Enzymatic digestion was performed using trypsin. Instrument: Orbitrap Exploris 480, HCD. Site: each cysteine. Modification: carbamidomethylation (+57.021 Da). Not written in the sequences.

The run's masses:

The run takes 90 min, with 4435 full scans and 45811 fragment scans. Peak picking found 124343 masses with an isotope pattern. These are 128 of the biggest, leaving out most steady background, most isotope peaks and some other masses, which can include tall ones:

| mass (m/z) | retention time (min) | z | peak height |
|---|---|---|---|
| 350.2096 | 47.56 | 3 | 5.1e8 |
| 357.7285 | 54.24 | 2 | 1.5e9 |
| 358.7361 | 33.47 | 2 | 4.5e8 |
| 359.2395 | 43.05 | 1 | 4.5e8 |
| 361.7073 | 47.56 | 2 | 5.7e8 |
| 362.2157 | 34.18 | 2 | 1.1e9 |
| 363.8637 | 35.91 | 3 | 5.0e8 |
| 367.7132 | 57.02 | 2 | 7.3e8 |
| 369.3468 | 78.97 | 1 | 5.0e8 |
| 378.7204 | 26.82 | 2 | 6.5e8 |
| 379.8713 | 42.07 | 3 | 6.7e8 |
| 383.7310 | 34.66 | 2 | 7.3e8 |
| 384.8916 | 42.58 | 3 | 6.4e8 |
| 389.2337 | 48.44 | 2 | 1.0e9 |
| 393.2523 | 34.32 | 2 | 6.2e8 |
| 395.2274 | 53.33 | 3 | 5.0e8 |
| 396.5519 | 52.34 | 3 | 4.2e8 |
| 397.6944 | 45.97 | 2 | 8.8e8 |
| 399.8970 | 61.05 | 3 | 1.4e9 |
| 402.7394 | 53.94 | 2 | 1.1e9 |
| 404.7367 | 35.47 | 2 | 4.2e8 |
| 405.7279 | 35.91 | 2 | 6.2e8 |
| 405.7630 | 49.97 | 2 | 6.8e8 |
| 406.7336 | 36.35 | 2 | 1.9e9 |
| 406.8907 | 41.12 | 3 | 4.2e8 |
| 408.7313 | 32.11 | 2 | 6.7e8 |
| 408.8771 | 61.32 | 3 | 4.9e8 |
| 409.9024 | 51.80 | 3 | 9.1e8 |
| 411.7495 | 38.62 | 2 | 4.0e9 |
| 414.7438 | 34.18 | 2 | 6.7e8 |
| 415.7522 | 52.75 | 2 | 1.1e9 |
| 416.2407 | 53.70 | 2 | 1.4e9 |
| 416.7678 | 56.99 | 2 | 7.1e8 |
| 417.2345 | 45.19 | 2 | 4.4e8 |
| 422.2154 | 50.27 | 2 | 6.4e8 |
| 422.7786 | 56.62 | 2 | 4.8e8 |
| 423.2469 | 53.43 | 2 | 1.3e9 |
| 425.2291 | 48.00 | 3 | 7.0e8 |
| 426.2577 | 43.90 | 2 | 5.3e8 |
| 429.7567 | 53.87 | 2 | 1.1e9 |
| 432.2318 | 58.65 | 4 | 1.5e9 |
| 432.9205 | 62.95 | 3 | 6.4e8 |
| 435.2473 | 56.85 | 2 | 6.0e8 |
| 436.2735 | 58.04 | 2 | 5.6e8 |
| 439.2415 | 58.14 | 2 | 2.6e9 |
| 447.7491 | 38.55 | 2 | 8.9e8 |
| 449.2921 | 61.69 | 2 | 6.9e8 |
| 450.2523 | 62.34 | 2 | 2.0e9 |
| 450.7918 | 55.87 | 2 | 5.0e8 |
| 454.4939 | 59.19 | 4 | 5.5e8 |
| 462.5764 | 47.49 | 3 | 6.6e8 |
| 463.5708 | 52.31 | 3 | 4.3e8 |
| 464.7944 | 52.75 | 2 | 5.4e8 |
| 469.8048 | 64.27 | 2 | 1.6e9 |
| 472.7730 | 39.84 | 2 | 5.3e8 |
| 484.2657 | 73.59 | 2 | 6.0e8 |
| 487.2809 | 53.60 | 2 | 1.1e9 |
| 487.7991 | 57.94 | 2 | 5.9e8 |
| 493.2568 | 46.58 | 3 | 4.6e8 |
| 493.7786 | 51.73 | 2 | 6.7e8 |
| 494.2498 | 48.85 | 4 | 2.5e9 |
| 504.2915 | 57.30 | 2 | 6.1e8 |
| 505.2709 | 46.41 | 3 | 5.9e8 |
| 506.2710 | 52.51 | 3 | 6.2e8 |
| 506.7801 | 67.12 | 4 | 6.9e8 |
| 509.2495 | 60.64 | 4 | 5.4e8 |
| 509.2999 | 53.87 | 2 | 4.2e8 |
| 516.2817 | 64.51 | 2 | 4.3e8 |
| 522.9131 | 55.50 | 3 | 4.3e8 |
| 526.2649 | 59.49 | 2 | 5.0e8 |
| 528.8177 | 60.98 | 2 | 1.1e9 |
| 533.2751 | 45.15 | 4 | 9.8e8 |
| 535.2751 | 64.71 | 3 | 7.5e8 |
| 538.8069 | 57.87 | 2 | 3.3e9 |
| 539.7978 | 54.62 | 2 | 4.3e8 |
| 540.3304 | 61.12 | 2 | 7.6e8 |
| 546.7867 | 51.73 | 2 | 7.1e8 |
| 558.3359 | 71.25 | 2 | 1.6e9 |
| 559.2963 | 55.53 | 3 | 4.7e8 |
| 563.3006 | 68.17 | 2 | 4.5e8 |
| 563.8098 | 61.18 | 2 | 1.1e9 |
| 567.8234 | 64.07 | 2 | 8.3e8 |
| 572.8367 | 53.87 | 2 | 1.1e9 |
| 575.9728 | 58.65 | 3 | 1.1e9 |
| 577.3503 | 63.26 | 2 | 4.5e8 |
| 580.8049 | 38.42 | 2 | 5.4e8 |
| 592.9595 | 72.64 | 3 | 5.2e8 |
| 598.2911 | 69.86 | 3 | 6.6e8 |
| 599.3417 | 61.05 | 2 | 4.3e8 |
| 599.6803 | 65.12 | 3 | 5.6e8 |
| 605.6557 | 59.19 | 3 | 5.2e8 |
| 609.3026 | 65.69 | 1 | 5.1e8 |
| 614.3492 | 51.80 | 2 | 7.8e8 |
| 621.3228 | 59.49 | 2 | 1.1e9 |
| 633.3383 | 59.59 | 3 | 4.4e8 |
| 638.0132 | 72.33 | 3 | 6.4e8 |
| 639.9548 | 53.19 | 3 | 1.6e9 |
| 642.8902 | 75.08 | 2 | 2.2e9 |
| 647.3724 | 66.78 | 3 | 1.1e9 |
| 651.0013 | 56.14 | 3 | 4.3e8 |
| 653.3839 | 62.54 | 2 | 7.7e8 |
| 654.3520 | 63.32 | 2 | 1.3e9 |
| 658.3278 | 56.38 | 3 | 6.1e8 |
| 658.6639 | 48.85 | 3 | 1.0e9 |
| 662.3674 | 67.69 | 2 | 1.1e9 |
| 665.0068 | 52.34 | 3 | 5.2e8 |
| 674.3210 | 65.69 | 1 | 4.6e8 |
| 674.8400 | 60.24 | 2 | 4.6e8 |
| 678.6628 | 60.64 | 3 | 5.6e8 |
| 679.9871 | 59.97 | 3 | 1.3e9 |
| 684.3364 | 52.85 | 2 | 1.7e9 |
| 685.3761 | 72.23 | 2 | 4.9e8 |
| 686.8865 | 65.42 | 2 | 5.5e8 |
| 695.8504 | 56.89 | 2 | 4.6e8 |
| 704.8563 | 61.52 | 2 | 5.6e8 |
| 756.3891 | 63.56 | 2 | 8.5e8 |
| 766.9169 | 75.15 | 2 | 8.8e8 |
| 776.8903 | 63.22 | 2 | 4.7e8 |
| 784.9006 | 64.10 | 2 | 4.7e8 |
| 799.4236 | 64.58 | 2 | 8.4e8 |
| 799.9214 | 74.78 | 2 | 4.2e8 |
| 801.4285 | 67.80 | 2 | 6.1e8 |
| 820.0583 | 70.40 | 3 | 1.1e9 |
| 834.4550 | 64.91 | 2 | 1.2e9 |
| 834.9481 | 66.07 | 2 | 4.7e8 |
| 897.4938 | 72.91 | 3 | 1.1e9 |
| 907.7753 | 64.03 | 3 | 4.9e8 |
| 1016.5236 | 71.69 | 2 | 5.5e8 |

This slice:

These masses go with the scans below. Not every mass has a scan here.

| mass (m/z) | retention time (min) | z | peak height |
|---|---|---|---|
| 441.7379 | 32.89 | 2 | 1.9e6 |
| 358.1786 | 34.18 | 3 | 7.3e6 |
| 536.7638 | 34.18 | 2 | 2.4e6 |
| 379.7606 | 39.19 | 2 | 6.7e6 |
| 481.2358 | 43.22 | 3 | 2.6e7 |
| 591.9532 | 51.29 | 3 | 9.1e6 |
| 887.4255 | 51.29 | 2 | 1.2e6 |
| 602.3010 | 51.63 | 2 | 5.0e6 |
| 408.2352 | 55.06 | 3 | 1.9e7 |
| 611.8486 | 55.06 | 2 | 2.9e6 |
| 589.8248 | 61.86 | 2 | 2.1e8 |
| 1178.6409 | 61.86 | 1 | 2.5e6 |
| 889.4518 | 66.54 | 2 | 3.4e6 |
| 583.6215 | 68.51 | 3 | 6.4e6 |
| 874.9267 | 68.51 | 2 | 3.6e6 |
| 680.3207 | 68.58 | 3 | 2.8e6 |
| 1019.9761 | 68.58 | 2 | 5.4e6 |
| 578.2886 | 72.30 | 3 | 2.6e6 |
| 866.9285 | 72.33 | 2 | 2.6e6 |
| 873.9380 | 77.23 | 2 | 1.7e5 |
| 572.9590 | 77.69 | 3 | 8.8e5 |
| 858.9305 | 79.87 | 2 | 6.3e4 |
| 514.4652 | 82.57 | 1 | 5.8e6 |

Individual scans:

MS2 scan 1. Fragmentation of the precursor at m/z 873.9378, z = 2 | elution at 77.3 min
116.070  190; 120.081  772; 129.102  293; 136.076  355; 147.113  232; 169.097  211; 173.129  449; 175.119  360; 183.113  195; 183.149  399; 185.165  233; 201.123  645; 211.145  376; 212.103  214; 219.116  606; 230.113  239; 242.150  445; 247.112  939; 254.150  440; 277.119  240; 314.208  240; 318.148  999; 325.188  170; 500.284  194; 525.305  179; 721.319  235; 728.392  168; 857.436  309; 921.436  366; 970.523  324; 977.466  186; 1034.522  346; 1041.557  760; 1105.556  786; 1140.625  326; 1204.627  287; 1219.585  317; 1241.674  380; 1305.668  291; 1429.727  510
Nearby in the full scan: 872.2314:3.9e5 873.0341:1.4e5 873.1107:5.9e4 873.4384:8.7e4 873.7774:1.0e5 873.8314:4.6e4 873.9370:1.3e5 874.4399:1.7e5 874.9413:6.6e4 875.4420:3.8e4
Peak assignments:
y1 147.113
y7 721.319
y9 977.466
y11 1219.585
y13 1429.727
b2 247.112
b3 318.148
y1-H2O 129.102
b2-CH4SO 183.113
b3-CH4SO 254.150
a2 219.116
Interpretation: M[Oxidation]VAPIIEE[Methyl]LADEMAGK (very weak, 35%)

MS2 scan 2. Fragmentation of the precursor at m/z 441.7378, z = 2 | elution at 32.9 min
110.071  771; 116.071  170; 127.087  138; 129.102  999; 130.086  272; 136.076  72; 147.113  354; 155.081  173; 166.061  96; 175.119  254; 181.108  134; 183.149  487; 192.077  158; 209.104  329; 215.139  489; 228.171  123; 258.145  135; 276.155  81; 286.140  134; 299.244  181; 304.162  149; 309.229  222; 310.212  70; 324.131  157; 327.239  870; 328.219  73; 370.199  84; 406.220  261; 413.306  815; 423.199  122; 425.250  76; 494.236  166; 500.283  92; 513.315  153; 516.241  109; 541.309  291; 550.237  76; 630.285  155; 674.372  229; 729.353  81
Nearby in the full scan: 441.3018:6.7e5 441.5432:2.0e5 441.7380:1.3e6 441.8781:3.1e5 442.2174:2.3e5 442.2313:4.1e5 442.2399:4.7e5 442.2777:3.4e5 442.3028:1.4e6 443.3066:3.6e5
Peak assignments:
y1 147.113
y2 276.155
b3 324.131
b5 494.236
b6++ 304.162
y1-H2O 129.102
y1-NH3 130.086
y2-H2O 258.145
Imm-H 110.071
Interpretation: HGEGLIEK (strong, 95%)

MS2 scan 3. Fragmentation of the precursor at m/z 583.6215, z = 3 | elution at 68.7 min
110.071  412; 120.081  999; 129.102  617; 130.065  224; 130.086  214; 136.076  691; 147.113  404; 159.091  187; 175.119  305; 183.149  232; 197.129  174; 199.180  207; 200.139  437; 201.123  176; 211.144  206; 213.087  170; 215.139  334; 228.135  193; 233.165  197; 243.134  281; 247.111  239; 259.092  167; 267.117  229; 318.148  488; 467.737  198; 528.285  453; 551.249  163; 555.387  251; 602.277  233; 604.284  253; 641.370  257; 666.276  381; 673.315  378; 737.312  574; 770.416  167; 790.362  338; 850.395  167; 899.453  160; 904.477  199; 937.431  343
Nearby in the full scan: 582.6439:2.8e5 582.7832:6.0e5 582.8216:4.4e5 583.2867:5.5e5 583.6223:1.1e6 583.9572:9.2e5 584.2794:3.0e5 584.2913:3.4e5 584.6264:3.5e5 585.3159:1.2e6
Peak assignments:
y1 147.113
y5 551.249
y6 666.276
y7 737.312
y8 850.395
b2 247.111
b3 318.148
b5 528.285
b6 641.370
b7 770.416
b8 899.453
y1-H2O 129.102
y1-NH3 130.086
y7-CH4SO 673.315
y11-H2O++ 602.277
Interpretation: M[Oxidation]VAPIIEELADEM[Oxidation]AGK (very strong, 99%)

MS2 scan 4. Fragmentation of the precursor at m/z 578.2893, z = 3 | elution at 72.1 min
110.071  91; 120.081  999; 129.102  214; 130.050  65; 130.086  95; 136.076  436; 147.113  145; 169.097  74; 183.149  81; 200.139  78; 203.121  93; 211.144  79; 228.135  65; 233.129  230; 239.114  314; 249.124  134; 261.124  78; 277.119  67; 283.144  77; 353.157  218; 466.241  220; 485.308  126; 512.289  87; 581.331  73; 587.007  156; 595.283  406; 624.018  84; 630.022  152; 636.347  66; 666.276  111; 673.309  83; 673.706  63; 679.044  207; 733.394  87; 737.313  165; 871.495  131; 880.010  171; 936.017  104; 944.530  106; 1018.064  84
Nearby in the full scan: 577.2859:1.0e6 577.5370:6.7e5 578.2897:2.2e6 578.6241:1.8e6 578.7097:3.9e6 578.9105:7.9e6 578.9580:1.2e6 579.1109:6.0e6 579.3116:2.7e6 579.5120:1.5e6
Compared with scan 3, the neutral mass is about 16.00 Da lighter. The peaks in common include that scan's y1, y6 and y7. Shifted by that mass: scan 3's b5 to 512.289.
Peak assignments:
y1 147.113
y6 666.276
y7 737.313
b5 512.289
y1-H2O 129.102
y1-NH3 130.086
a2 203.121
Interpretation: MVAPIIEELADEM[Oxidation]AGK (strong, 90%)

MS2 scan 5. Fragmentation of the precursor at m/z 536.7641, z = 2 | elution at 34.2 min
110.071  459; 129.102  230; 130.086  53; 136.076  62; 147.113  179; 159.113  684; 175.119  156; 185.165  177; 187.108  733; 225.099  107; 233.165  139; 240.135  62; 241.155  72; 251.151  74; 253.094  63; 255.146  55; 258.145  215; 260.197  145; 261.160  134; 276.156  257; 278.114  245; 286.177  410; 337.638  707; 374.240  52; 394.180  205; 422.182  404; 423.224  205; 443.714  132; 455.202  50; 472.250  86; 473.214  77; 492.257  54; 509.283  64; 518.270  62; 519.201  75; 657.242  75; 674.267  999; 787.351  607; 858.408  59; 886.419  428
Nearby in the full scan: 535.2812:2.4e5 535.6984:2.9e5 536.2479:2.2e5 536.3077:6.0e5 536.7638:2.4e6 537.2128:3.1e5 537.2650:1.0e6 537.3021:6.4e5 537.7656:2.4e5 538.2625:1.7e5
Peak assignments:
y1 175.119
y3 422.182
y5 674.267
y5++ 337.638
y6 787.351
y6++ 394.180
y7 886.419
y7++ 443.714
b2 187.108
b3 286.177
y4-H2O 519.201
y5-NH3 657.242
a2 159.113
internal HD-CO 225.099
internal IH 251.151
internal HD 253.094
Imm-H 110.071
Interpretation: SVVIHDSCR (very strong, 99%)

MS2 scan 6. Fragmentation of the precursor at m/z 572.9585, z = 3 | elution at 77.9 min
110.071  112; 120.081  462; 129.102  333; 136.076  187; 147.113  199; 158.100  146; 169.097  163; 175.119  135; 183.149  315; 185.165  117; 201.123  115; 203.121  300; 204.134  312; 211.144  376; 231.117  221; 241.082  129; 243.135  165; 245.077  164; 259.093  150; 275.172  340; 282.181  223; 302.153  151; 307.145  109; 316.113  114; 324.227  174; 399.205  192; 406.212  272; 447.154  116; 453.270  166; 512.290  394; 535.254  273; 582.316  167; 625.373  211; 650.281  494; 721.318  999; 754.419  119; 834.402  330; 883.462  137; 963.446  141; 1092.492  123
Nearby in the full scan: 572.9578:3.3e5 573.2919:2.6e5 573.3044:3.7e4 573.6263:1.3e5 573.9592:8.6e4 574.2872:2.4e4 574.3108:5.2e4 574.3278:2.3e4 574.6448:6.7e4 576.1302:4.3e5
Against scan 4, the neutral mass is about 15.99 Da lighter. Recurring here: scan 4's b5 and y1. Shifted by that mass: that scan's y6 to 650.281, y7 to 721.318.
Peak assignments:
y1 147.113
y2 204.134
y3 275.172
y4 406.212
y5 535.254
y6 650.281
y7 721.318
y8 834.402
y9 963.446
y10 1092.492
b2 231.117
b3 302.153
b4 399.205
b5 512.290
b6 625.373
b7 754.419
b8 883.462
y1-H2O 129.102
a2 203.121
internal AP 169.097
internal PI-CO 183.149
internal PI 211.144
internal EE-H2O 241.082
internal IE 243.135
internal DE 245.077
internal EE 259.093
internal API 282.181
internal ADE 316.113
internal PII 324.227
internal ADEM 447.154
internal PIIE 453.270
internal PIIEE 582.316
Interpretation: MVAPIIEELADEMAGK (very strong, 99%)

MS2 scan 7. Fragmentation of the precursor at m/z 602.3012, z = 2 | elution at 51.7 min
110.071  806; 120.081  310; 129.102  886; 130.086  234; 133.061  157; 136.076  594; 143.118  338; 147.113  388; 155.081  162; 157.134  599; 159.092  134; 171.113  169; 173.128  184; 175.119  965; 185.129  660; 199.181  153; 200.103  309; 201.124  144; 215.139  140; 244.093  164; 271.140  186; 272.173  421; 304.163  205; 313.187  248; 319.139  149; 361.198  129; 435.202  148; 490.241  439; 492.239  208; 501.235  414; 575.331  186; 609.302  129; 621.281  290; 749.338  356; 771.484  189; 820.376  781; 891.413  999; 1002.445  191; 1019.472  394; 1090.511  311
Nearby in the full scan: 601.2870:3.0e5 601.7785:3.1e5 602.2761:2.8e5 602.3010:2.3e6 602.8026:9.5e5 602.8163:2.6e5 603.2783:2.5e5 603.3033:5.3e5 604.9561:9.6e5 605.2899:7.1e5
Peak assignments:
y1 175.119
y2 361.198
y3 492.239
y4 621.281
y5 749.338
y6 820.376
y7 891.413
y8 1019.472
y9 1090.511
b2 185.129
b3 313.187
y8-NH3 1002.445
y8-H2O++ 501.235
a2 157.134
internal AQ 200.103
internal AQA 271.140
Imm-W 159.092
Interpretation: IAQAAQEMWR (very strong, 99%)

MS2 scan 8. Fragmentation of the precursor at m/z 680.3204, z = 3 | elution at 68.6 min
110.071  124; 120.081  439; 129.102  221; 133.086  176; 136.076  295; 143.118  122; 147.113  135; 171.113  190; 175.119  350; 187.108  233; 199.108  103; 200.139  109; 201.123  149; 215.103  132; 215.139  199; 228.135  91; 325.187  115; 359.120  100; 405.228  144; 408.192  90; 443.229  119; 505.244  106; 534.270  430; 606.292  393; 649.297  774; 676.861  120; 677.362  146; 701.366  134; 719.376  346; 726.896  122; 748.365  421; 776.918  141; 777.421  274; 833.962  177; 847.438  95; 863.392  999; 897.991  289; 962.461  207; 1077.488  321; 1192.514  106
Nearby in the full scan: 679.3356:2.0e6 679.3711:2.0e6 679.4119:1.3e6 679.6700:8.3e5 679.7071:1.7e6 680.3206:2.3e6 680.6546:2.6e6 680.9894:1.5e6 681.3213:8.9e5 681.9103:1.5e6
Peak assignments:
y1 175.119
y3 405.228
y4 534.270
y5 649.297
y6 748.365
y7 863.392
y10 1192.514
b2 199.108
b4 443.229
b5 606.292
b6 719.376
b7 847.438
b8 962.461
b9 1077.488
b6-H2O 701.366
a2 171.113
internal DV-CO 187.108
internal DV 215.103
internal QDD 359.120
internal PFY 408.192
internal PPFY 505.244
Imm-F 120.081
Imm-Y 136.076
Interpretation: TPPFYIQDDVDVDEMVR (very strong, 99%)

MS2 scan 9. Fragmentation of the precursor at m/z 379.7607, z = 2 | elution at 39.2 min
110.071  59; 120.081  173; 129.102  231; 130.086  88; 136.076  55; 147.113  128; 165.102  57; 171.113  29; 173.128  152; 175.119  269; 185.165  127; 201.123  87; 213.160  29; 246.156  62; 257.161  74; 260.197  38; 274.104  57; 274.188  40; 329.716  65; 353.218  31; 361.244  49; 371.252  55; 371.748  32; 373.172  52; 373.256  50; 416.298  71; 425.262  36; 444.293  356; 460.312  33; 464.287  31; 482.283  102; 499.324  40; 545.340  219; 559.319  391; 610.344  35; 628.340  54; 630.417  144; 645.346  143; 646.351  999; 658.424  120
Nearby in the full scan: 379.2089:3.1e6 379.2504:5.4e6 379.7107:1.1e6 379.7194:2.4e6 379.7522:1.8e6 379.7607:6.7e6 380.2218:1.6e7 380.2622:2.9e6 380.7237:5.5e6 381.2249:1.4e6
Peak assignments:
y1 147.113
y2 260.197
y3 361.244
y4 460.312
y6 630.417
b5 499.324
y1-H2O 129.102
y1-NH3 130.086
Interpretation: KGIVTIK (strong, 90%)

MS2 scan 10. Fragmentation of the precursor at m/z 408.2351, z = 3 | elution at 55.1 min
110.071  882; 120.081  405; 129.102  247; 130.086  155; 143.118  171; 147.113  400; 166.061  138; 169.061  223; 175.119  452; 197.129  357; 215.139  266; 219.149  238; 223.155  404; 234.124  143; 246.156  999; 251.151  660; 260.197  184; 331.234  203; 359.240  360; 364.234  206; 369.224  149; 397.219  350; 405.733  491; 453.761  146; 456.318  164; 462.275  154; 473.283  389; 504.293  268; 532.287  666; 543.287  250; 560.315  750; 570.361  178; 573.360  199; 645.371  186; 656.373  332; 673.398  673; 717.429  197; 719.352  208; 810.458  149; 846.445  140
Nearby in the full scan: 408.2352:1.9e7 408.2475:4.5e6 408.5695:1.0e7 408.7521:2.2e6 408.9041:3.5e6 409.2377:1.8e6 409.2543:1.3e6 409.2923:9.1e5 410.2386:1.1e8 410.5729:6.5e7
Peak assignments:
y1 175.119
y2 246.156
y3 359.240
y4 473.283
y5 560.315
y6 673.398
y7 810.458
y7++ 405.733
y8++ 462.275
y5-NH3 543.287
y6-NH3 656.373
y7-NH3++ 397.219
y8-NH3++ 453.761
b2-H2O 169.061
b5-H2O 532.287
b6-H2O 645.371
b8-H2O 846.445
internal LH-CO 223.155
internal LH 251.151
internal LLH 364.234
Imm-H 110.071
Interpretation: EGLLHISNIAR (very strong, 99%)

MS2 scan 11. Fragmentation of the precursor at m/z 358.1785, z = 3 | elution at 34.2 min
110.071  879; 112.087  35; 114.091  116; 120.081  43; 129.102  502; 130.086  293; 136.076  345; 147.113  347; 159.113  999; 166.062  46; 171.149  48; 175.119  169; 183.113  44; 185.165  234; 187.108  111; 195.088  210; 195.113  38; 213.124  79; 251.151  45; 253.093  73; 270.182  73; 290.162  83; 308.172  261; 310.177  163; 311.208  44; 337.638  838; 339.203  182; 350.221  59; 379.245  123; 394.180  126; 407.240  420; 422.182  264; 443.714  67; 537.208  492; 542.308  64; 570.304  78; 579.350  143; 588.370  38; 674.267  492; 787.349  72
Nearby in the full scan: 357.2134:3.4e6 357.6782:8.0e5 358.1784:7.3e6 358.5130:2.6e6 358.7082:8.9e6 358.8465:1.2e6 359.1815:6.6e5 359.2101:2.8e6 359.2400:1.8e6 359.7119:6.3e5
Same neutral mass as scan 5, at another charge and at about the same time. The peaks in common include scan 5's b2, y1, y3, y5, y5++, y6, y6++ and y7++.
Peak assignments:
y1 175.119
y3 422.182
y4 537.208
y5 674.267
y5++ 337.638
y6 787.349
y6++ 394.180
y7++ 443.714
b2 187.108
a2 159.113
internal IH 251.151
internal HD 253.093
internal VIH 350.221
Imm-H 110.071
Imm-R-NH3 112.087
Interpretation: SVVIHDSCR (very strong, 99%)

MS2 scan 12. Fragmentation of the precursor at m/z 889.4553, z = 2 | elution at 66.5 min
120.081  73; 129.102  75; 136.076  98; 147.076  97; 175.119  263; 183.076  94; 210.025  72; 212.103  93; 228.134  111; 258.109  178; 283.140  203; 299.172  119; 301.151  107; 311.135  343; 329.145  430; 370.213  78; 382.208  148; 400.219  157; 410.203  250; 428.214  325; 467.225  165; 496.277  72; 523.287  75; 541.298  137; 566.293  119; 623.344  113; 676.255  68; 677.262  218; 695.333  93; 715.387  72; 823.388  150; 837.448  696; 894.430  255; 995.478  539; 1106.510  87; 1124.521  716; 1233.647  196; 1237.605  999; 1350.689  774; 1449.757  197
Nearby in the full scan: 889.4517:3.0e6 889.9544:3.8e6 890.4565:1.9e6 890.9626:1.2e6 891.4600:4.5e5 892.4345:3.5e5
Peak assignments:
y1 175.119
y3 467.225
y4 566.293
y5 695.333
y6 823.388
y7 894.430
y8 995.478
y9 1124.521
y10 1237.605
y11 1350.689
y12 1449.757
b3 258.109
b4 329.145
b5 428.214
b6 541.298
y9-H2O 1106.510
b2-H2O 183.076
b4-H2O 311.135
b5-H2O 410.203
b6-H2O 523.287
a4 301.151
a5 400.219
internal GAV 228.134
internal AGAV 299.172
Imm-Y 136.076
Interpretation: EAGAVILETAQEVYER (very strong, 99%)

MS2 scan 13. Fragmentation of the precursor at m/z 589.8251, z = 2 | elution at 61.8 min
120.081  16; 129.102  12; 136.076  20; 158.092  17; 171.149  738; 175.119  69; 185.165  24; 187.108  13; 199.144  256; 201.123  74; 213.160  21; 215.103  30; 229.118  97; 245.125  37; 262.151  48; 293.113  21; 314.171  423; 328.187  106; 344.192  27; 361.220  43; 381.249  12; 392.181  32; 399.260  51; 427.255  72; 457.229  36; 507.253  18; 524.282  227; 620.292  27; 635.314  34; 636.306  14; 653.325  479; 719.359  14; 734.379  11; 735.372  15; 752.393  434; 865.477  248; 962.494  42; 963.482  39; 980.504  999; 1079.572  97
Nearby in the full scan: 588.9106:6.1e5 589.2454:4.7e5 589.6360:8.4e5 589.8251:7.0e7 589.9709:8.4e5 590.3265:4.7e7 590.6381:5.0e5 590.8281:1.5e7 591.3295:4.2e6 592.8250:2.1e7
Peak assignments:
y1 175.119
y2 262.151
y3 361.220
y4 524.282
y5 653.325
y6 752.393
y7 865.477
y8 980.504
y9 1079.572
b2 199.144
b3 314.171
b4 427.255
y1-NH3 158.092
y2-NH3 245.125
y3-NH3 344.192
y4-NH3 507.253
y5-H2O 635.314
y6-H2O 734.379
y6-NH3 735.372
y8-H2O 962.494
y8-NH3 963.482
a2 171.149
a4 399.260
internal LV-CO 185.165
internal VS 187.108
internal DL-CO 201.123
internal LV 213.160
internal VD 215.103
internal DL 229.118
internal EY 293.113
internal VDL 328.187
internal VEY 392.181
internal DLVE 457.229
Imm-Y 136.076
Interpretation: VVDLVEYVSR (very strong, 99%)

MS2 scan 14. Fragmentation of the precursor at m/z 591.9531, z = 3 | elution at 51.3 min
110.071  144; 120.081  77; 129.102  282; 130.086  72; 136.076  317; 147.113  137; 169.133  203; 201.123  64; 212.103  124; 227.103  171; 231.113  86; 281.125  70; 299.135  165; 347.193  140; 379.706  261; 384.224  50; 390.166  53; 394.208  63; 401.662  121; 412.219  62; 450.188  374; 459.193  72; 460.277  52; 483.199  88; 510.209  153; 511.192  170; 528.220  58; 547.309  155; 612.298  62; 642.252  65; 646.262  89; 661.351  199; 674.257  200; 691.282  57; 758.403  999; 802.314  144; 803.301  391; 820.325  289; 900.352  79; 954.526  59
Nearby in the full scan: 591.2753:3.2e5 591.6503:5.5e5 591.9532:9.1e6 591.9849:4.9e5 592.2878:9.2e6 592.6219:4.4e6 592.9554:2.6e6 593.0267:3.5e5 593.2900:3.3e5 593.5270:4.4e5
Peak assignments:
y1 147.113
y3 347.193
y4 460.277
y5 547.309
y6 661.351
y7 758.403
y7++ 379.706
y9 954.526
b4 528.220
b5 691.282
b6 820.325
b7++ 459.193
y1-H2O 129.102
y1-NH3 130.086
b4-H2O 510.209
b4-NH3 511.192
b5-NH3 674.257
b6-H2O 802.314
b6-NH3 803.301
b6-H2O++ 401.662
b7-NH3 900.352
b7-H2O++ 450.188
internal SI 201.123
internal PN 212.103
internal EP 227.103
internal PNS-H2O 281.125
internal PNS 299.135
internal YEP 390.166
internal PNSI 412.219
internal PNSIAE 612.298
Imm-H 110.071
Imm-F 120.081
Imm-Y 136.076
Interpretation: QFDHYEPVPNSIAEK (very strong, 99%)

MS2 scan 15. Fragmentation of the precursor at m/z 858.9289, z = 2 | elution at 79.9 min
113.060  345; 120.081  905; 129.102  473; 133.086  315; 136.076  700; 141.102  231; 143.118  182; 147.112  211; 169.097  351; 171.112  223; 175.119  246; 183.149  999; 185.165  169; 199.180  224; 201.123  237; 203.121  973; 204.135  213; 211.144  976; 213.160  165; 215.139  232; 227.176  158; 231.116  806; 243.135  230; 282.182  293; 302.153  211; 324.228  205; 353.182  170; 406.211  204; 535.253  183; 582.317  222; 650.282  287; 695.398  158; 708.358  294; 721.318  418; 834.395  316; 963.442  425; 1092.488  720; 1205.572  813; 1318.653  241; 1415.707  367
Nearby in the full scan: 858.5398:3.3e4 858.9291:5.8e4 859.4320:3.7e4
Same neutral mass as scan 6, in a different charge state, but 2 min later. The peaks in common include scan 6's y2, y4, y5, y6, y7, y8, y9 and y10.
Peak assignments:
y1 147.112
y2 204.135
y4 406.211
y5 535.253
y6 650.282
y7 721.318
y8 834.395
y9 963.442
y10 1092.488
y11 1205.572
y12 1318.653
y13 1415.707
y13++ 708.358
b2 231.116
b3 302.153
y1-H2O 129.102
a2 203.121
internal AP-CO 141.102
internal VA-CO 143.118
internal AP 169.097
internal VA 171.112
internal PI-CO 183.149
internal II-CO 199.180
internal PI 211.144
internal IE-CO 215.139
internal II 227.176
internal IE 243.135
internal API 282.182
internal PII 324.228
internal PIIEE 582.317
internal PIIEEL 695.398
Interpretation: MVAPIIEELADEMAGK (very strong, 99%)

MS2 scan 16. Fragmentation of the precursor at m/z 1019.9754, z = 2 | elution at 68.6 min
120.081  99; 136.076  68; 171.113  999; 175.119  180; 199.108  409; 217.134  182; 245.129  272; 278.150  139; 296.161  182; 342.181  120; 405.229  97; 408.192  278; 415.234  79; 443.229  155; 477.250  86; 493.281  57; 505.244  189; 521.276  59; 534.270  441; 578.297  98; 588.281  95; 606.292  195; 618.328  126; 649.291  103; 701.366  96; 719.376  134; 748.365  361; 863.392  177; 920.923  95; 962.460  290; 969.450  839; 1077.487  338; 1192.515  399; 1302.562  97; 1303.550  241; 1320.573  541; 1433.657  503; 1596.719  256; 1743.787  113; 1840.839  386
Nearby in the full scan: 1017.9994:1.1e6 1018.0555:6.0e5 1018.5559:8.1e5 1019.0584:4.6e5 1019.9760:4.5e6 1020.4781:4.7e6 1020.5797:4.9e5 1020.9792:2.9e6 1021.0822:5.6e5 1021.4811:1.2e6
The same neutral mass as scan 8, at another charge and at about the same time. Recurring here: scan 8's b9, y1, y3, y4, y5, y6, y7 and y10.
Peak assignments:
y1 175.119
y3 405.229
y4 534.270
y5 649.291
y6 748.365
y7 863.392
y10 1192.515
y11 1320.573
y12 1433.657
y13 1596.719
y14 1743.787
y15 1840.839
y15++ 920.923
y16++ 969.450
b2 199.108
b3 296.161
b4 443.229
b5 606.292
b6 719.376
b8 962.460
b9 1077.487
y11-H2O 1302.562
y11-NH3 1303.550
b3-H2O 278.150
b5-H2O 588.281
b6-H2O 701.366
a2 171.113
a4 415.234
a5 578.297
internal PF-CO 217.134
internal PF 245.129
internal PPF 342.181
internal PFY 408.192
internal PPFY 505.244
internal PFYI 521.276
internal PPFYI 618.328
Imm-F 120.081
Imm-Y 136.076
Interpretation: TPPFYIQDDVDVDEMVR (very strong, 99%)

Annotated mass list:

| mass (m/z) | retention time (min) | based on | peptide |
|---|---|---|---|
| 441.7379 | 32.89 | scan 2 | HGEGLIEK |
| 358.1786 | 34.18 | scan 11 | SVVIHDSCR |
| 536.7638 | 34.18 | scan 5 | SVVIHDSCR |
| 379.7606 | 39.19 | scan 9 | KGIVTIK |
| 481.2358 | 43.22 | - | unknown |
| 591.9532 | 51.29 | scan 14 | QFDHYEPVPNSIAEK |
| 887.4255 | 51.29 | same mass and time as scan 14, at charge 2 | QFDHYEPVPNSIAEK |
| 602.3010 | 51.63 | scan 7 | IAQAAQEMWR |
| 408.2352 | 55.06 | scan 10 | EGLLHISNIAR |
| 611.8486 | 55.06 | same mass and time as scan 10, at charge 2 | EGLLHISNIAR |
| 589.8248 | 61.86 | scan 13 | VVDLVEYVSR |
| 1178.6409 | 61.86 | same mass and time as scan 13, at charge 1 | VVDLVEYVSR |
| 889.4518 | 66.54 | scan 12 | EAGAVILETAQEVYER |
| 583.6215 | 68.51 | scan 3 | M[Oxidation]VAPIIEELADEM[Oxidation]AGK |
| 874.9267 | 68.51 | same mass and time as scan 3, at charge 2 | M[Oxidation]VAPIIEELADEM[Oxidation]AGK |
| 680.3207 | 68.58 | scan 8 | TPPFYIQDDVDVDEMVR |
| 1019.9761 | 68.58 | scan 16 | TPPFYIQDDVDVDEMVR |
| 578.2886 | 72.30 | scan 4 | MVAPIIEELADEM[Oxidation]AGK |
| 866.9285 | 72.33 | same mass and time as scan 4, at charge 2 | MVAPIIEELADEM[Oxidation]AGK |
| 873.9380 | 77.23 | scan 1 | M[Oxidation]VAPIIEE[Methyl]LADEMAGK (only a guess) |
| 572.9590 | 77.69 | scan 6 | MVAPIIEELADEMAGK |
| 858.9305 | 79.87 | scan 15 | MVAPIIEELADEMAGK |
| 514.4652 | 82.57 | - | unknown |